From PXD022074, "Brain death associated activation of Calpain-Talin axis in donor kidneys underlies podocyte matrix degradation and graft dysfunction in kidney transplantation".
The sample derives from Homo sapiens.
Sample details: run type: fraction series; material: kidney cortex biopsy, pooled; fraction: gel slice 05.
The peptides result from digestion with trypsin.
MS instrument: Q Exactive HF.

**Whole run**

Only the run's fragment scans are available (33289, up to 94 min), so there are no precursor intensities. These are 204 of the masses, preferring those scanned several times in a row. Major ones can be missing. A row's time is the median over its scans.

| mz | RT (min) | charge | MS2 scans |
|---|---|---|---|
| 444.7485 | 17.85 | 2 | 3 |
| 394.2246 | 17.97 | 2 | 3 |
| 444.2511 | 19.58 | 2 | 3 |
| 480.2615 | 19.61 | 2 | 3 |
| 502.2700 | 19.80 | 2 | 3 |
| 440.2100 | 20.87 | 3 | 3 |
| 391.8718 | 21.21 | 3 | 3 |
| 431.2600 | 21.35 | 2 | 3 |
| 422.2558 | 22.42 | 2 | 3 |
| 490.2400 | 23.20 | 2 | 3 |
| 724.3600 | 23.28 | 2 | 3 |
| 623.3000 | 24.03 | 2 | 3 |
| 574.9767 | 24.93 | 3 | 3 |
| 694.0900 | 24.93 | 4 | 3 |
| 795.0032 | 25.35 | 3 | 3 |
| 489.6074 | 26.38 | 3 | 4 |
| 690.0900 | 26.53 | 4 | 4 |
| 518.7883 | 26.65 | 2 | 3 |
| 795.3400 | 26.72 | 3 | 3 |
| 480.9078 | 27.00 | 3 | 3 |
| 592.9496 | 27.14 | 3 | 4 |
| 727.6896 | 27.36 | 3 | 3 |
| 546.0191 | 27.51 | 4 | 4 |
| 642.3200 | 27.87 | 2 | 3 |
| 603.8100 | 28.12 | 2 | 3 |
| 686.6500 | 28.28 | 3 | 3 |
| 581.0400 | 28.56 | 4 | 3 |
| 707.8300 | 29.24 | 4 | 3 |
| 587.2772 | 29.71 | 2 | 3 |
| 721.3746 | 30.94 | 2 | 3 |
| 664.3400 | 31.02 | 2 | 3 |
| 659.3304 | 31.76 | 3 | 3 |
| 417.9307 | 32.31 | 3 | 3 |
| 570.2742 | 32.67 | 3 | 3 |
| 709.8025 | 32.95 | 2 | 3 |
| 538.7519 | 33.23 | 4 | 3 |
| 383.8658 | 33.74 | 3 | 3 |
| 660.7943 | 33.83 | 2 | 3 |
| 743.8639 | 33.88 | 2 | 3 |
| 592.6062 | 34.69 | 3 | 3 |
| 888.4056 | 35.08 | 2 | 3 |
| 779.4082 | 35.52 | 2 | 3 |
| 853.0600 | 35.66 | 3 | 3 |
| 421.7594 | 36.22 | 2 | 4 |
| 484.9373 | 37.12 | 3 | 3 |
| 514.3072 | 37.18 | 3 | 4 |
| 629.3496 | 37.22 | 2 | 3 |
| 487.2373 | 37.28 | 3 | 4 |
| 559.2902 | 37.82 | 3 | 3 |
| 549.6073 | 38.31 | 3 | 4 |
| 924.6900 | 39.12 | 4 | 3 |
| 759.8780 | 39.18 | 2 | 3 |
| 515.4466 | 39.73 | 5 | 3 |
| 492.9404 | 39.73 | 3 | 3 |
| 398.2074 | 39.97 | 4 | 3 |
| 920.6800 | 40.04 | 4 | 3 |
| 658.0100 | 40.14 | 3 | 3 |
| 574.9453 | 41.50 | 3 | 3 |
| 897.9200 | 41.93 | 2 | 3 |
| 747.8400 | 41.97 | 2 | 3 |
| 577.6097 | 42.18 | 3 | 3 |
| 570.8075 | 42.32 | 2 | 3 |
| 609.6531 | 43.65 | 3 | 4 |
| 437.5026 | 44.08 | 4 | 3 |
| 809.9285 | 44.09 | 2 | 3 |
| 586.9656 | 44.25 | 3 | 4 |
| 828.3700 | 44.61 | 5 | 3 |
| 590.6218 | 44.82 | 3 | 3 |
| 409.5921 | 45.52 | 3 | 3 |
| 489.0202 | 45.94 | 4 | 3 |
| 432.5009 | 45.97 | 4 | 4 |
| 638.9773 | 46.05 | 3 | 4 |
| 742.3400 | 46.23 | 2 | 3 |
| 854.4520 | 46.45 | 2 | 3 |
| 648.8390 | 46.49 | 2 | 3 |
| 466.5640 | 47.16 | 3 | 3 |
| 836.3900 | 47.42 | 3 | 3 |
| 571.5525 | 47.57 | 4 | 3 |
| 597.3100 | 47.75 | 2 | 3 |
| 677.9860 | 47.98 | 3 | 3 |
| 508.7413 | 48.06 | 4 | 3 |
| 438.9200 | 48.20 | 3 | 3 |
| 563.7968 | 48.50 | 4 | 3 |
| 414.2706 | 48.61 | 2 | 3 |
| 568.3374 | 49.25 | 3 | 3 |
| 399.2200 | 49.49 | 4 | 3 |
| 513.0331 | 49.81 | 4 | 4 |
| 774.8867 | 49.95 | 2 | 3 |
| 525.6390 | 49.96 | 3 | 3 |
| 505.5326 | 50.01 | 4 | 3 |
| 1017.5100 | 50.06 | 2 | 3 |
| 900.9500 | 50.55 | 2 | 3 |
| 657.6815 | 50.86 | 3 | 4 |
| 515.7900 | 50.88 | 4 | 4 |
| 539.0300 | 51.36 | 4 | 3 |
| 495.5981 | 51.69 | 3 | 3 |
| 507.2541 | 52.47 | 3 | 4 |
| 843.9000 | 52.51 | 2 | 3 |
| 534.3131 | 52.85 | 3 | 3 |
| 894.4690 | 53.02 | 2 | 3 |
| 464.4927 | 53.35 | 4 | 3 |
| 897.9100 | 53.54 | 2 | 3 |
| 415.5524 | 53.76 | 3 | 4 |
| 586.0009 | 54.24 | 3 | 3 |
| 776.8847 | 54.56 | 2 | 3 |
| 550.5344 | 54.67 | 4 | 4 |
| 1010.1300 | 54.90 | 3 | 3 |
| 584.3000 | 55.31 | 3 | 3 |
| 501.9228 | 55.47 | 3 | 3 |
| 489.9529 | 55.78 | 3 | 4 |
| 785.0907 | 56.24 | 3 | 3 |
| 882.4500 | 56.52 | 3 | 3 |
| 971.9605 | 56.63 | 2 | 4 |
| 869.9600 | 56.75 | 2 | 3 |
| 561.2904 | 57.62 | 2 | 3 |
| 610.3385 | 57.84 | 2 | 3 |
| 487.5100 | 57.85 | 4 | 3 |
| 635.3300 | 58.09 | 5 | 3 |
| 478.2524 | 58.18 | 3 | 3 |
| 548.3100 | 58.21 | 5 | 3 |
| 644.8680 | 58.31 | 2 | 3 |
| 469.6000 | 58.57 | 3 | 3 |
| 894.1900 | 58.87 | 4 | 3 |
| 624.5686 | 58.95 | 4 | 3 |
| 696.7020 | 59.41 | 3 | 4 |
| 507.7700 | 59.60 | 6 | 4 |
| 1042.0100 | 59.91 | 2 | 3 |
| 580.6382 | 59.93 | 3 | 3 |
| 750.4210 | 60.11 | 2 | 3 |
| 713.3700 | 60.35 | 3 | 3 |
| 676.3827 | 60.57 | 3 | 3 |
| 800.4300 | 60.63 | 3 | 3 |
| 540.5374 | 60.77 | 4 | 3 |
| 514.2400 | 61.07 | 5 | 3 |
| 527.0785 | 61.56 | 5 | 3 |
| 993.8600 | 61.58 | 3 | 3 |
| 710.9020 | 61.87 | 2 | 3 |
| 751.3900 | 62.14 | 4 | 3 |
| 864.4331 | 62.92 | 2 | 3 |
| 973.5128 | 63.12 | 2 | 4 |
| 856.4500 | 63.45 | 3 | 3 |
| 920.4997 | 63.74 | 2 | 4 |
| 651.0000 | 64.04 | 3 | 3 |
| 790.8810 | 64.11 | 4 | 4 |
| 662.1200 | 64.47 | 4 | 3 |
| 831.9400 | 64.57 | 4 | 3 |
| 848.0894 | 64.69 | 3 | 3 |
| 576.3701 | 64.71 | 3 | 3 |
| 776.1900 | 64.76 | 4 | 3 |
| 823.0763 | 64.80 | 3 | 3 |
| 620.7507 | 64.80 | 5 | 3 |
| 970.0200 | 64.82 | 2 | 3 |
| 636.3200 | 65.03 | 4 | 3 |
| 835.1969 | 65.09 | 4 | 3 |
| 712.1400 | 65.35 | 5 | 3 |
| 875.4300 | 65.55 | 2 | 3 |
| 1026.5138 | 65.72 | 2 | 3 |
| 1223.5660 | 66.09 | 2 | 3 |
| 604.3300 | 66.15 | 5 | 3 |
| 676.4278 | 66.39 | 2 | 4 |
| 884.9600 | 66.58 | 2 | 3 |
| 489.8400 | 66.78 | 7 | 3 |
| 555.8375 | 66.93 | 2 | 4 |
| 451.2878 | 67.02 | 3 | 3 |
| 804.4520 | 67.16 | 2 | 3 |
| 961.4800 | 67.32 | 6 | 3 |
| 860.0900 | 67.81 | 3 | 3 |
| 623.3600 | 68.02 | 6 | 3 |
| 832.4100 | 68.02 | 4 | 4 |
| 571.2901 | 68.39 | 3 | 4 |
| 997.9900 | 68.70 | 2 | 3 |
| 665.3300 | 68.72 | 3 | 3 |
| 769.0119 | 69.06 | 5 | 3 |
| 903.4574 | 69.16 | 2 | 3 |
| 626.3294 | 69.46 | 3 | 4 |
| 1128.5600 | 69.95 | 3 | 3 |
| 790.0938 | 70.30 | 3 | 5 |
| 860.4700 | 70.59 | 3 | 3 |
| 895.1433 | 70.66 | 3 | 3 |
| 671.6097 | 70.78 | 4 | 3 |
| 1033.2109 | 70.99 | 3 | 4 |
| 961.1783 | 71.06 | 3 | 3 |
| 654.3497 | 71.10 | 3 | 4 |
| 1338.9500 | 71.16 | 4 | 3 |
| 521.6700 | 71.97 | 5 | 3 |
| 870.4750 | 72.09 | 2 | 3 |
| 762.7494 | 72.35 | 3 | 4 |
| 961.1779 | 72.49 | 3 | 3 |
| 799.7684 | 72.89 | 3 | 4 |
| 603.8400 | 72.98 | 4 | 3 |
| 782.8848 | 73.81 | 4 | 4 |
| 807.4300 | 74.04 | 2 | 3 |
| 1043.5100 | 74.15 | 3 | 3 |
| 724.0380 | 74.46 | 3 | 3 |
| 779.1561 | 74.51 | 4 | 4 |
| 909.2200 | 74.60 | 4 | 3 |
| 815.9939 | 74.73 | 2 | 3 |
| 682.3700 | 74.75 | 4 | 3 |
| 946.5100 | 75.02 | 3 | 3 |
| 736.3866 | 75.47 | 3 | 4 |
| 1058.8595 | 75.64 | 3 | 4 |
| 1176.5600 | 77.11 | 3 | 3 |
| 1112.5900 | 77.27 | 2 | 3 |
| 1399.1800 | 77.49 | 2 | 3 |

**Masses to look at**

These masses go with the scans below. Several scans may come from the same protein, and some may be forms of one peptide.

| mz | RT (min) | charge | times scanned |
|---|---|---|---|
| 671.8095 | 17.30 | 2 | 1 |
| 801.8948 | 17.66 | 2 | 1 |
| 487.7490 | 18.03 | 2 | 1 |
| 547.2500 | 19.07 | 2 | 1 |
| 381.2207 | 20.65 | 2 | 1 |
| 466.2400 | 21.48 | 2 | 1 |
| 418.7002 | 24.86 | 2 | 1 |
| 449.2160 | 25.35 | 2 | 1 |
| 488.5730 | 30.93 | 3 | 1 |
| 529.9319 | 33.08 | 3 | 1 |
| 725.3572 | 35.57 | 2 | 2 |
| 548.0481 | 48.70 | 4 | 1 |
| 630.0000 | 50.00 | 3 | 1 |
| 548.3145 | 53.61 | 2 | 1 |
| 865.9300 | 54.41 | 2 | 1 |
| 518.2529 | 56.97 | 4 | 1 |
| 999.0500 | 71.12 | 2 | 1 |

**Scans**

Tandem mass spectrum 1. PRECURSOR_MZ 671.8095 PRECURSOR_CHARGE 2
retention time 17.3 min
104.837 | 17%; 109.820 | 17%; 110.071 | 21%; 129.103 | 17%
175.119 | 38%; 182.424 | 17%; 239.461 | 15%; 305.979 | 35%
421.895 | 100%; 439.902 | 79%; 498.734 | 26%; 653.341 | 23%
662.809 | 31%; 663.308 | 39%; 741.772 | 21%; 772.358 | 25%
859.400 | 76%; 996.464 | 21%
Assignments: y1 +R at 175.119, y9 at 859.400, y10 +H at 996.464, y10++ at 498.734, p-H2O++ at 662.809, imm(H) at 110.071, p-H2O++ iso1 at 663.308
Peptide matches:
1) TSASHSSASGHTGR | 0.90

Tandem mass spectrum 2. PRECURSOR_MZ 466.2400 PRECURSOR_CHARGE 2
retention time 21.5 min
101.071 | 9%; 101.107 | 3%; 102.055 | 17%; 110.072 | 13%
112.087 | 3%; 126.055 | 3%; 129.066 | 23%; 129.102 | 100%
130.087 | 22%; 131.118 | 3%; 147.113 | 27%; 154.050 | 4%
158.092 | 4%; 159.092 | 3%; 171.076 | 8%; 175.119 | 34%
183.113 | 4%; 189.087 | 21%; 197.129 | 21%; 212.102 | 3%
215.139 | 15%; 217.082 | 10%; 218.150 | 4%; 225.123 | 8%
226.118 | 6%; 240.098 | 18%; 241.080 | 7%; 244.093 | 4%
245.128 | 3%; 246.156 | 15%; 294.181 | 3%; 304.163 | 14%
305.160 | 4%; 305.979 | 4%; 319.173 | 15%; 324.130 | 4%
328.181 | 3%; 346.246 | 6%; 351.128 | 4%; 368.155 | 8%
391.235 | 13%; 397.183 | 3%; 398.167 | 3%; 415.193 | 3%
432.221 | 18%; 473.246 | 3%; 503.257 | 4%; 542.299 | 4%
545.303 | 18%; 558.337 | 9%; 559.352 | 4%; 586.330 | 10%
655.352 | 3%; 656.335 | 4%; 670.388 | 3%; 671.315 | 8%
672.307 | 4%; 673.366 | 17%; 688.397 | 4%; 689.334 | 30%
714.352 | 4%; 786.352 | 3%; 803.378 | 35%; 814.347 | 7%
Assignments: y1 +R at 175.119, y2 +A at 246.156, y4 +QE at 503.257, y5 +W at 689.334, y6 +N at 803.378, y1-NH3 at 158.092, y5-NH3 at 672.307, y6-NH3 at 786.352, b2-NH3 at 226.118, a1 at 101.107, imm(Q) at 101.071, imm(E) at 102.055, imm(R-NH3) at 112.087, imm(W) at 159.092
Peptide matches:
1) KNWQEAR | 0.99

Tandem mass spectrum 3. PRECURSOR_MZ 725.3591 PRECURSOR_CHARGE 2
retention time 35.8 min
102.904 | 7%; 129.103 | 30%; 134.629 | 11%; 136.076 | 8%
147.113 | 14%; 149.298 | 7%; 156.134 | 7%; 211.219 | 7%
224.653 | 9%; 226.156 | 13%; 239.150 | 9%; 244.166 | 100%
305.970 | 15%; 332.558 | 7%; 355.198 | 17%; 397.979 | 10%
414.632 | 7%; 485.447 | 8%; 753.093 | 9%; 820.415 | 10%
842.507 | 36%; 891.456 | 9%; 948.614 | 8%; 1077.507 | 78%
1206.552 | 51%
Assignments: y1 +K at 147.113, y2 +P at 244.166, b6 at 820.415, b7 +A at 891.456, b9 +AD at 1077.507, b10 +E at 1206.552, y1-H2O at 129.103, y2-H2O at 226.156, y3-H2O at 355.198, b2-NH3 at 239.150, imm(Y) at 136.076
Peptide matches:
1) VRYTNWAADEPK | 0.90

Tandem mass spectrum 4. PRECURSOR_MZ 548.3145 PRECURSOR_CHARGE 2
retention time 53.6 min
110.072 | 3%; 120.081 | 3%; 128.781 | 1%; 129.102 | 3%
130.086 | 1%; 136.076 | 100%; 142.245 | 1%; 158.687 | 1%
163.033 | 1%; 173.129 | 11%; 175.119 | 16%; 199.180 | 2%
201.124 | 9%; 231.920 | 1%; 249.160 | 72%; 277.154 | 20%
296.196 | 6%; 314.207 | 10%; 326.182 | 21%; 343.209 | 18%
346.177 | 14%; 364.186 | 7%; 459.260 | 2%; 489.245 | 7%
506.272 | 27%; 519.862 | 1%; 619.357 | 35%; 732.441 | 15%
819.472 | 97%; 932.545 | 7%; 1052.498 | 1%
Assignments: y1 +R at 175.119, y3 +PA at 343.209, y4 +Y at 506.272, y5 +L at 619.357, y6 +L at 732.441, y7 +S at 819.472, b2 +YL at 277.154, b3 +S at 364.186, y3-NH3 at 326.182, y4-NH3 at 489.245, b3-H2O at 346.177, b4-H2O at 459.260, a2 at 249.160, internal LS-CO at 173.129, internal LS at 201.124, internal LSL-H2O at 296.196, internal LSL at 314.207, imm(Y) at 136.076
Peptide matches:
1) YLSLLYPAR | 0.99

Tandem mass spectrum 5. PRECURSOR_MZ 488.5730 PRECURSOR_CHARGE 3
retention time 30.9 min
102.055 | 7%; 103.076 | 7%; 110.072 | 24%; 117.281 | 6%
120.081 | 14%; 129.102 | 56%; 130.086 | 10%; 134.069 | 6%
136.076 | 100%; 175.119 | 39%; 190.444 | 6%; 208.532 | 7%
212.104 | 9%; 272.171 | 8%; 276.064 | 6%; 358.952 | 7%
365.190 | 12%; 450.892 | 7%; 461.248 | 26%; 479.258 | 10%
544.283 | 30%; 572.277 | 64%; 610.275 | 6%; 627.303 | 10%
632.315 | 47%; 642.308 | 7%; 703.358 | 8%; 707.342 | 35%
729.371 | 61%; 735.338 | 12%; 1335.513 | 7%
Assignments: y1 +R at 175.119, y2 +P at 272.171, y5 +SIC(+57.02) at 632.315, y6 +P at 729.371, y6++ at 365.190, b5 at 572.277, b6 +Y at 735.338, a5 at 544.283, a6 at 707.342, imm(E) at 102.055, imm(Y) at 136.076
Peptide matches:
1) RTEGQYPSIC(+57.02)PR | 0.90

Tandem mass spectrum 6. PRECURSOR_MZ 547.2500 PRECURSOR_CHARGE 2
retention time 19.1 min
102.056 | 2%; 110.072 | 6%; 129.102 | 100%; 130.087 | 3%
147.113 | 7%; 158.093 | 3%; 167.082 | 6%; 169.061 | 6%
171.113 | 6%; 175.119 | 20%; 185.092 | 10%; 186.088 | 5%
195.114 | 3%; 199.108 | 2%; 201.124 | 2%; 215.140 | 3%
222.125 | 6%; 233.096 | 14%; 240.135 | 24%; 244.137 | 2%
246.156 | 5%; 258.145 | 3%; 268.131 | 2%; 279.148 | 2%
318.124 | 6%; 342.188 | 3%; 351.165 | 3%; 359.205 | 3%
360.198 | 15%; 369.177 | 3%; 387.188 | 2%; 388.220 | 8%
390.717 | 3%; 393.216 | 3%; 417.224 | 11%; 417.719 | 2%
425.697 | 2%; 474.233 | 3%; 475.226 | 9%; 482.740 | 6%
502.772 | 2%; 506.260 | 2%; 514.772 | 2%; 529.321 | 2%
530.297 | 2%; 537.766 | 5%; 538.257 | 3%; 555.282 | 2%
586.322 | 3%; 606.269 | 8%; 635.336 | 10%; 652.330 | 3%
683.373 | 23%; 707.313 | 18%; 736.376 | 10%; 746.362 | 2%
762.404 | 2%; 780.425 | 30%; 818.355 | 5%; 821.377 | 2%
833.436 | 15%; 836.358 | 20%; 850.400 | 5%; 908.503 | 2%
Assignments: y1 +R at 175.119, y2 +A at 246.156, y3 +N at 360.198, y4 +D at 475.226, y5 +M at 606.269, y6 +T at 707.313, y7 +E at 836.358, b2 +EK at 258.145, b3 +E at 387.188, y1-NH3 at 158.093, y3-H2O at 342.188, b2-H2O at 240.135, b3-H2O at 369.177, a1 at 102.056
Peptide matches:
1) EKETMDNAR | 0.99

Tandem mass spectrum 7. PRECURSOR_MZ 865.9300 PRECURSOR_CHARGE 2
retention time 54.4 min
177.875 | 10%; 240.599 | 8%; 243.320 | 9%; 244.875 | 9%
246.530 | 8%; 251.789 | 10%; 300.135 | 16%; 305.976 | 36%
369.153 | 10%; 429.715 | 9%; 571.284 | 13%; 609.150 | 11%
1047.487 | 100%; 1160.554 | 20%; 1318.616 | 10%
Assignments: y9 at 1047.487, y10 +L at 1160.554, y12 +SA at 1318.616, b6 at 571.284, internal PMA at 300.135
Peptide matches:
1) LPMASALPEALC(+57.02)SQSR | 0.60

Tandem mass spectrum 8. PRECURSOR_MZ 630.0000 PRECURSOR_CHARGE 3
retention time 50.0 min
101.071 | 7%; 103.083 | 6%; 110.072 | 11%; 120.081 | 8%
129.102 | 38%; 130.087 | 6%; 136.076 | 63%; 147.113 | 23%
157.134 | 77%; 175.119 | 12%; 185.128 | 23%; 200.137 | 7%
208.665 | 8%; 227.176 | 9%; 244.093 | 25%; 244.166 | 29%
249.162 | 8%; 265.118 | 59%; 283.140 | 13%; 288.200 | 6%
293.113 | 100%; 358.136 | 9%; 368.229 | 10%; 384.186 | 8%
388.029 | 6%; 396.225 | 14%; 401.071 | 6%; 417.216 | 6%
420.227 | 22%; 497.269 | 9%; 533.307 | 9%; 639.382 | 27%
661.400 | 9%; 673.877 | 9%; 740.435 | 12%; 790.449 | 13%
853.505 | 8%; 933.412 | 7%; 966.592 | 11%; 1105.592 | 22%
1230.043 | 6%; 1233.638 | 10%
Assignments: y1 +K at 147.113, y3 +C(+57.02)I at 420.227, y4 +I at 533.307, y5 +K at 661.400, y6 +E at 790.449, y9 +DTV at 1105.592, y10 +Q at 1233.638, y11++ +L at 673.877, b2 +AL at 185.128, y1-H2O at 129.102, y1-NH3 at 130.087, a2 at 157.134, internal NEN at 358.136, imm(Q) at 101.071
Peptide matches:
1) ALNENLQDTVEKIC(+57.02)IK | 0.99

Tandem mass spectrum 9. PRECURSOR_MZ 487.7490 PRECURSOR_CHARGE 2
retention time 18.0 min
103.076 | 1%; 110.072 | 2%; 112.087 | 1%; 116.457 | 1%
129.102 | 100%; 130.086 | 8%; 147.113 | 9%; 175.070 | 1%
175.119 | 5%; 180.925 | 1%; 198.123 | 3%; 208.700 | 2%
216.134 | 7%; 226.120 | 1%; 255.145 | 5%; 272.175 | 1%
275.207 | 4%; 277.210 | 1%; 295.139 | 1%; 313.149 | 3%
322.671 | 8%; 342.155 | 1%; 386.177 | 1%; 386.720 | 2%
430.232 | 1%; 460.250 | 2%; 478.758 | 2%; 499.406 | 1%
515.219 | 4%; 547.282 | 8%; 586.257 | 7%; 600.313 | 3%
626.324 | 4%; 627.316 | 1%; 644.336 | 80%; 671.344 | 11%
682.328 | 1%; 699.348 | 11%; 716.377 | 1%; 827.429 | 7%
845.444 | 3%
Assignments: y1 +R at 175.119, y2 +P at 272.175, y4 +ST at 460.250, y5 +S at 547.282, y6 +P at 644.336, y6++ at 322.671, y7++ +K at 386.720, y8++ +S at 430.232, y2-NH3 at 255.145, y6-H2O at 626.324, y6-NH3 at 627.316, b3-H2O at 313.149, a2 at 175.070, imm(R-NH3) at 112.087
Peptide matches:
1) DSKPSSTPR | 0.99

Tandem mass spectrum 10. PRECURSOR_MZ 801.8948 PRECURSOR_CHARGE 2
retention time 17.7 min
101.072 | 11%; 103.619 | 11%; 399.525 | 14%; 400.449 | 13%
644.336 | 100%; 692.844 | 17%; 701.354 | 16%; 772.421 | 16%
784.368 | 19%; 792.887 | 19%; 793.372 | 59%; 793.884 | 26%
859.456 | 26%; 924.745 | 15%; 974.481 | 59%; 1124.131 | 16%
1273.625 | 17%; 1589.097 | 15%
Assignments: y6 at 644.336, y7 +K at 772.421, y8 +S at 859.456, y9 +D at 974.481, y12 +NGK at 1273.625, y13++ +Q at 701.354, y13-NH3++ at 692.844, p-H2O++ at 792.887, p-NH3++ at 793.372
Peptide matches:
1) SNQNGKDSKPSSTPR | 0.90

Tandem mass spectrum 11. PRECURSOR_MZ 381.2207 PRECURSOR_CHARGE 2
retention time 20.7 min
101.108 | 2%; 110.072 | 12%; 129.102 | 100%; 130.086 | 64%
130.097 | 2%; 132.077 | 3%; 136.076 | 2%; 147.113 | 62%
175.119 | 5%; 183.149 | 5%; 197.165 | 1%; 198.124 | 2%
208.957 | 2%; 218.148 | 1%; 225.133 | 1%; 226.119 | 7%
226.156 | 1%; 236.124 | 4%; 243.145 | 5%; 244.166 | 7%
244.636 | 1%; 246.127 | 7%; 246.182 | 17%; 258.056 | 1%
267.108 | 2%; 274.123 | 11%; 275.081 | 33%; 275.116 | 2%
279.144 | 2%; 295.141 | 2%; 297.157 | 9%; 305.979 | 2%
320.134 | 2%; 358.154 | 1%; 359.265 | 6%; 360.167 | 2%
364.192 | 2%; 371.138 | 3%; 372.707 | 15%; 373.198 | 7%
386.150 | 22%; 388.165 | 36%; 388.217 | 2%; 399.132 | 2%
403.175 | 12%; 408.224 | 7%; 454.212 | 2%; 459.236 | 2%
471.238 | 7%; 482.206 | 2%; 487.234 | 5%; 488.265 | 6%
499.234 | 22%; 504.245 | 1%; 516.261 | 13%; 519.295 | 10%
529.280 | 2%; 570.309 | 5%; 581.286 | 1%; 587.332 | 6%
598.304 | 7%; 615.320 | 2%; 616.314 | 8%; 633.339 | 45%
Assignments: y1 +K at 147.113, y2 +A at 218.148, y5 +LGM at 519.295, b2 +NK at 243.145, b6 at 615.320, y1-H2O at 129.102, y1-NH3 at 130.086, b2-H2O at 225.133, b2-NH3 at 226.119, b4-H2O++ at 198.124, b6-NH3 at 598.304, a6 at 587.332, p-NH3++ at 372.707, imm(K) at 101.108
Peptide matches:
1) NKLGMAK | 0.35

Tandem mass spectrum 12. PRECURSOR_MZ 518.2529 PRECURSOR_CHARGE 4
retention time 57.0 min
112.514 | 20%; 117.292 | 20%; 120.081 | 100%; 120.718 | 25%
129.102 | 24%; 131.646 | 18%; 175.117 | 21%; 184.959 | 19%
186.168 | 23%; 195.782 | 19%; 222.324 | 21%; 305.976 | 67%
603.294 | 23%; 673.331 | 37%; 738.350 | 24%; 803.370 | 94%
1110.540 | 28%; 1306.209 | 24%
Assignments: y1 +R at 175.117, y6 at 803.370, y10++ at 673.331, imm(F) at 120.081
Peptide matches:
1) IFGFMEEERKNWQEAR | 0.60

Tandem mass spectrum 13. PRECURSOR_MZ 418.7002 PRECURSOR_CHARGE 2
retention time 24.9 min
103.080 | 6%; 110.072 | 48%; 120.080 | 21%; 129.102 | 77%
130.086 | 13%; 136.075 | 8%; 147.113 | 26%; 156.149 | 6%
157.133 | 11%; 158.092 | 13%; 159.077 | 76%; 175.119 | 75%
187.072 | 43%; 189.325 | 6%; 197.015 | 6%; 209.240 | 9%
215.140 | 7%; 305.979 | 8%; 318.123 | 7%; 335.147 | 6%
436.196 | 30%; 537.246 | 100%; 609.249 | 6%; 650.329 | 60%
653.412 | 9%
Assignments: y1 +R at 175.119, y2 +C(+57.02) at 335.147, y3 +T at 436.196, y4 +T at 537.246, y5 +L at 650.329, b2 +DA at 187.072, y1-NH3 at 158.092, y2-NH3 at 318.123, a2 at 159.077, internal LT at 215.140
Peptide matches:
1) DALTTC(+57.02)R | 0.99

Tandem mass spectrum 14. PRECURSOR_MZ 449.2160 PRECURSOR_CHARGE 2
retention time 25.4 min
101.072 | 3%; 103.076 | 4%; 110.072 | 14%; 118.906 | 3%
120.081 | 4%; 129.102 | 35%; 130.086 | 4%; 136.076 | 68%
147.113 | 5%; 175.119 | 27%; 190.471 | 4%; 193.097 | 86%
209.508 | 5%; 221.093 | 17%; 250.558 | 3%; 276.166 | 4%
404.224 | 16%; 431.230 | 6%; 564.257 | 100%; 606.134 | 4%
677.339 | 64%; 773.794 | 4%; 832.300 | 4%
Assignments: y1 +R at 175.119, y2 +T at 276.166, y3 +Q at 404.224, y4 +C(+57.02) at 564.257, y5 +I at 677.339, b2 +GY at 221.093, a2 at 193.097, imm(Q) at 101.072, imm(Y) at 136.076
Peptide matches:
1) GYIC(+57.02)QTR | 0.99

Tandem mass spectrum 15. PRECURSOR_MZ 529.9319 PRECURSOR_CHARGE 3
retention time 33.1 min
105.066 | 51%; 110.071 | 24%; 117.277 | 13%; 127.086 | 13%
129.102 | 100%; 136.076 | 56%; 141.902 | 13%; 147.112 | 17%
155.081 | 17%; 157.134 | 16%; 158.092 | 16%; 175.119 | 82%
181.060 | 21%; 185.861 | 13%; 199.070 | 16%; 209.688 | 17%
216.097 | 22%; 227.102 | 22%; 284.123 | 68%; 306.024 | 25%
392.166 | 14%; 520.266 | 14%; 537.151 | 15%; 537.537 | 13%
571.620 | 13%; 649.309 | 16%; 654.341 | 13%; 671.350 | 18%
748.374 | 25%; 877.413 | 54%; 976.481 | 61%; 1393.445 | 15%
Assignments: y1 +R at 175.119, y3 +GC(+57.02) at 392.166, y4 +K at 520.266, y5 +E at 649.309, y6 +V at 748.374, y7 +E at 877.413, y8 +V at 976.481, b2 +SQ at 216.097, y1-NH3 at 158.092, b2-NH3 at 199.070, internal GPE at 284.123
Peptide matches:
1) SQGPEIVEVEKGC(+57.02)R | 0.99

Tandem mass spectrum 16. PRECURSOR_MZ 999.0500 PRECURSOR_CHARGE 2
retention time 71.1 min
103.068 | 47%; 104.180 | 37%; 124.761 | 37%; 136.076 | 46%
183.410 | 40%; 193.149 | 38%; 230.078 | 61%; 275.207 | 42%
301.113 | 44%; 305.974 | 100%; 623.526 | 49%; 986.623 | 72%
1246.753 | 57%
Assignments: y2 +KK at 275.207, y9 at 986.623, b2 +ND at 230.078, b3 +A at 301.113, imm(Y) at 136.076
Peptide matches:
1) NDAQSAYFIGLLISLDKK isolated at M+1 | 0.90

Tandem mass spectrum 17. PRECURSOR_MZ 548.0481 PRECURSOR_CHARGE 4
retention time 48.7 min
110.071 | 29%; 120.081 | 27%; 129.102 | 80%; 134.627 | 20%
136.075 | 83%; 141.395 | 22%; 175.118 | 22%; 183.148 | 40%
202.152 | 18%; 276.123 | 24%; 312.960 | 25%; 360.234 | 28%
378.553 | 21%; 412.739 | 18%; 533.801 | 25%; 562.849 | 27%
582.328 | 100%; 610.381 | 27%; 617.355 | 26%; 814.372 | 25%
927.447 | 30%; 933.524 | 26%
Assignments: y1 +R at 175.118, y3 +KG at 360.234, y5 +HI at 610.381, y7++ +DV at 412.739, y9++ +LE at 533.801, y10++ +P at 582.328, b9 at 814.372, b10 +L at 927.447, imm(H) at 110.071
Peptide matches:
1) AGLQDASGNLVPLEDVHIKGR | 0.90

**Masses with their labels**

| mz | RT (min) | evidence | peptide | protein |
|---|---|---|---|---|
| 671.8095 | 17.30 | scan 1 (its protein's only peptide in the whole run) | TSASHSSASGHTGR | ZSWIM8 (rests on one peptide) |
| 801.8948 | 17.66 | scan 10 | SNQNGKDSKPSSTPR | NPM1 |
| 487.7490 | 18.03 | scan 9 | DSKPSSTPR | NPM1 |
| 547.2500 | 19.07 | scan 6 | EKETMDNAR | MRC1 |
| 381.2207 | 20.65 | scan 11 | NKLGMAK (only a guess) | - |
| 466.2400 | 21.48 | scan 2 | KNWQEAR | MRC1 |
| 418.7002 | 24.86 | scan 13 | DALTTC(+57.02)R | MRC1 |
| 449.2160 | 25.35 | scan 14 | GYIC(+57.02)QTR | MRC1 |
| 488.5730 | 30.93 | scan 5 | RTEGQYPSIC(+57.02)PR | PARP4 |
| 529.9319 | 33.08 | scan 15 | SQGPEIVEVEKGC(+57.02)R | MRC1 |
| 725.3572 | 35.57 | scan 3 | VRYTNWAADEPK | MRC1 |
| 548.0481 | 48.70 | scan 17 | AGLQDASGNLVPLEDVHIKGR | PARP4 |
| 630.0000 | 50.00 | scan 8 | ALNENLQDTVEKIC(+57.02)IK | PARP4 |
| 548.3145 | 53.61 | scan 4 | YLSLLYPAR | PARP4 |
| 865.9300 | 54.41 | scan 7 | LPMASALPEALC(+57.02)SQSR (uncertain) | PARP4, if the peptide is right |
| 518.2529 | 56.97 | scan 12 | IFGFMEEERKNWQEAR (uncertain) | MRC1, if the peptide is right |
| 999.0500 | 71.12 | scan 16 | NDAQSAYFIGLLISLDKK isolated at M+1 | MRC1 |

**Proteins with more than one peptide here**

- Scans 2, 3, 6, 13, 14, 15 and 16: 7 peptides of Macrophage mannose receptor 1 (MRC1, P22897). These scans cover residues 386-392, 492-505, 817-825, 854-871, 968-974, 1076-1082 and 1174-1185 of its 1456 residues. Scan 12 may belong here too.
- Scans 4, 5, 8 and 17: 4 peptides of Protein mono-ADP-ribosyltransferase PARP4 (PARP4, Q9UKK3). These scans cover residues 611-631, 760-775, 959-967 and 1678-1689 of its 1724 residues. Scan 7 may belong here too.
- Scans 9 and 10: 2 peptides of Nucleophosmin (NPM1, P06748). These scans cover residues 207-221 of its 294 residues.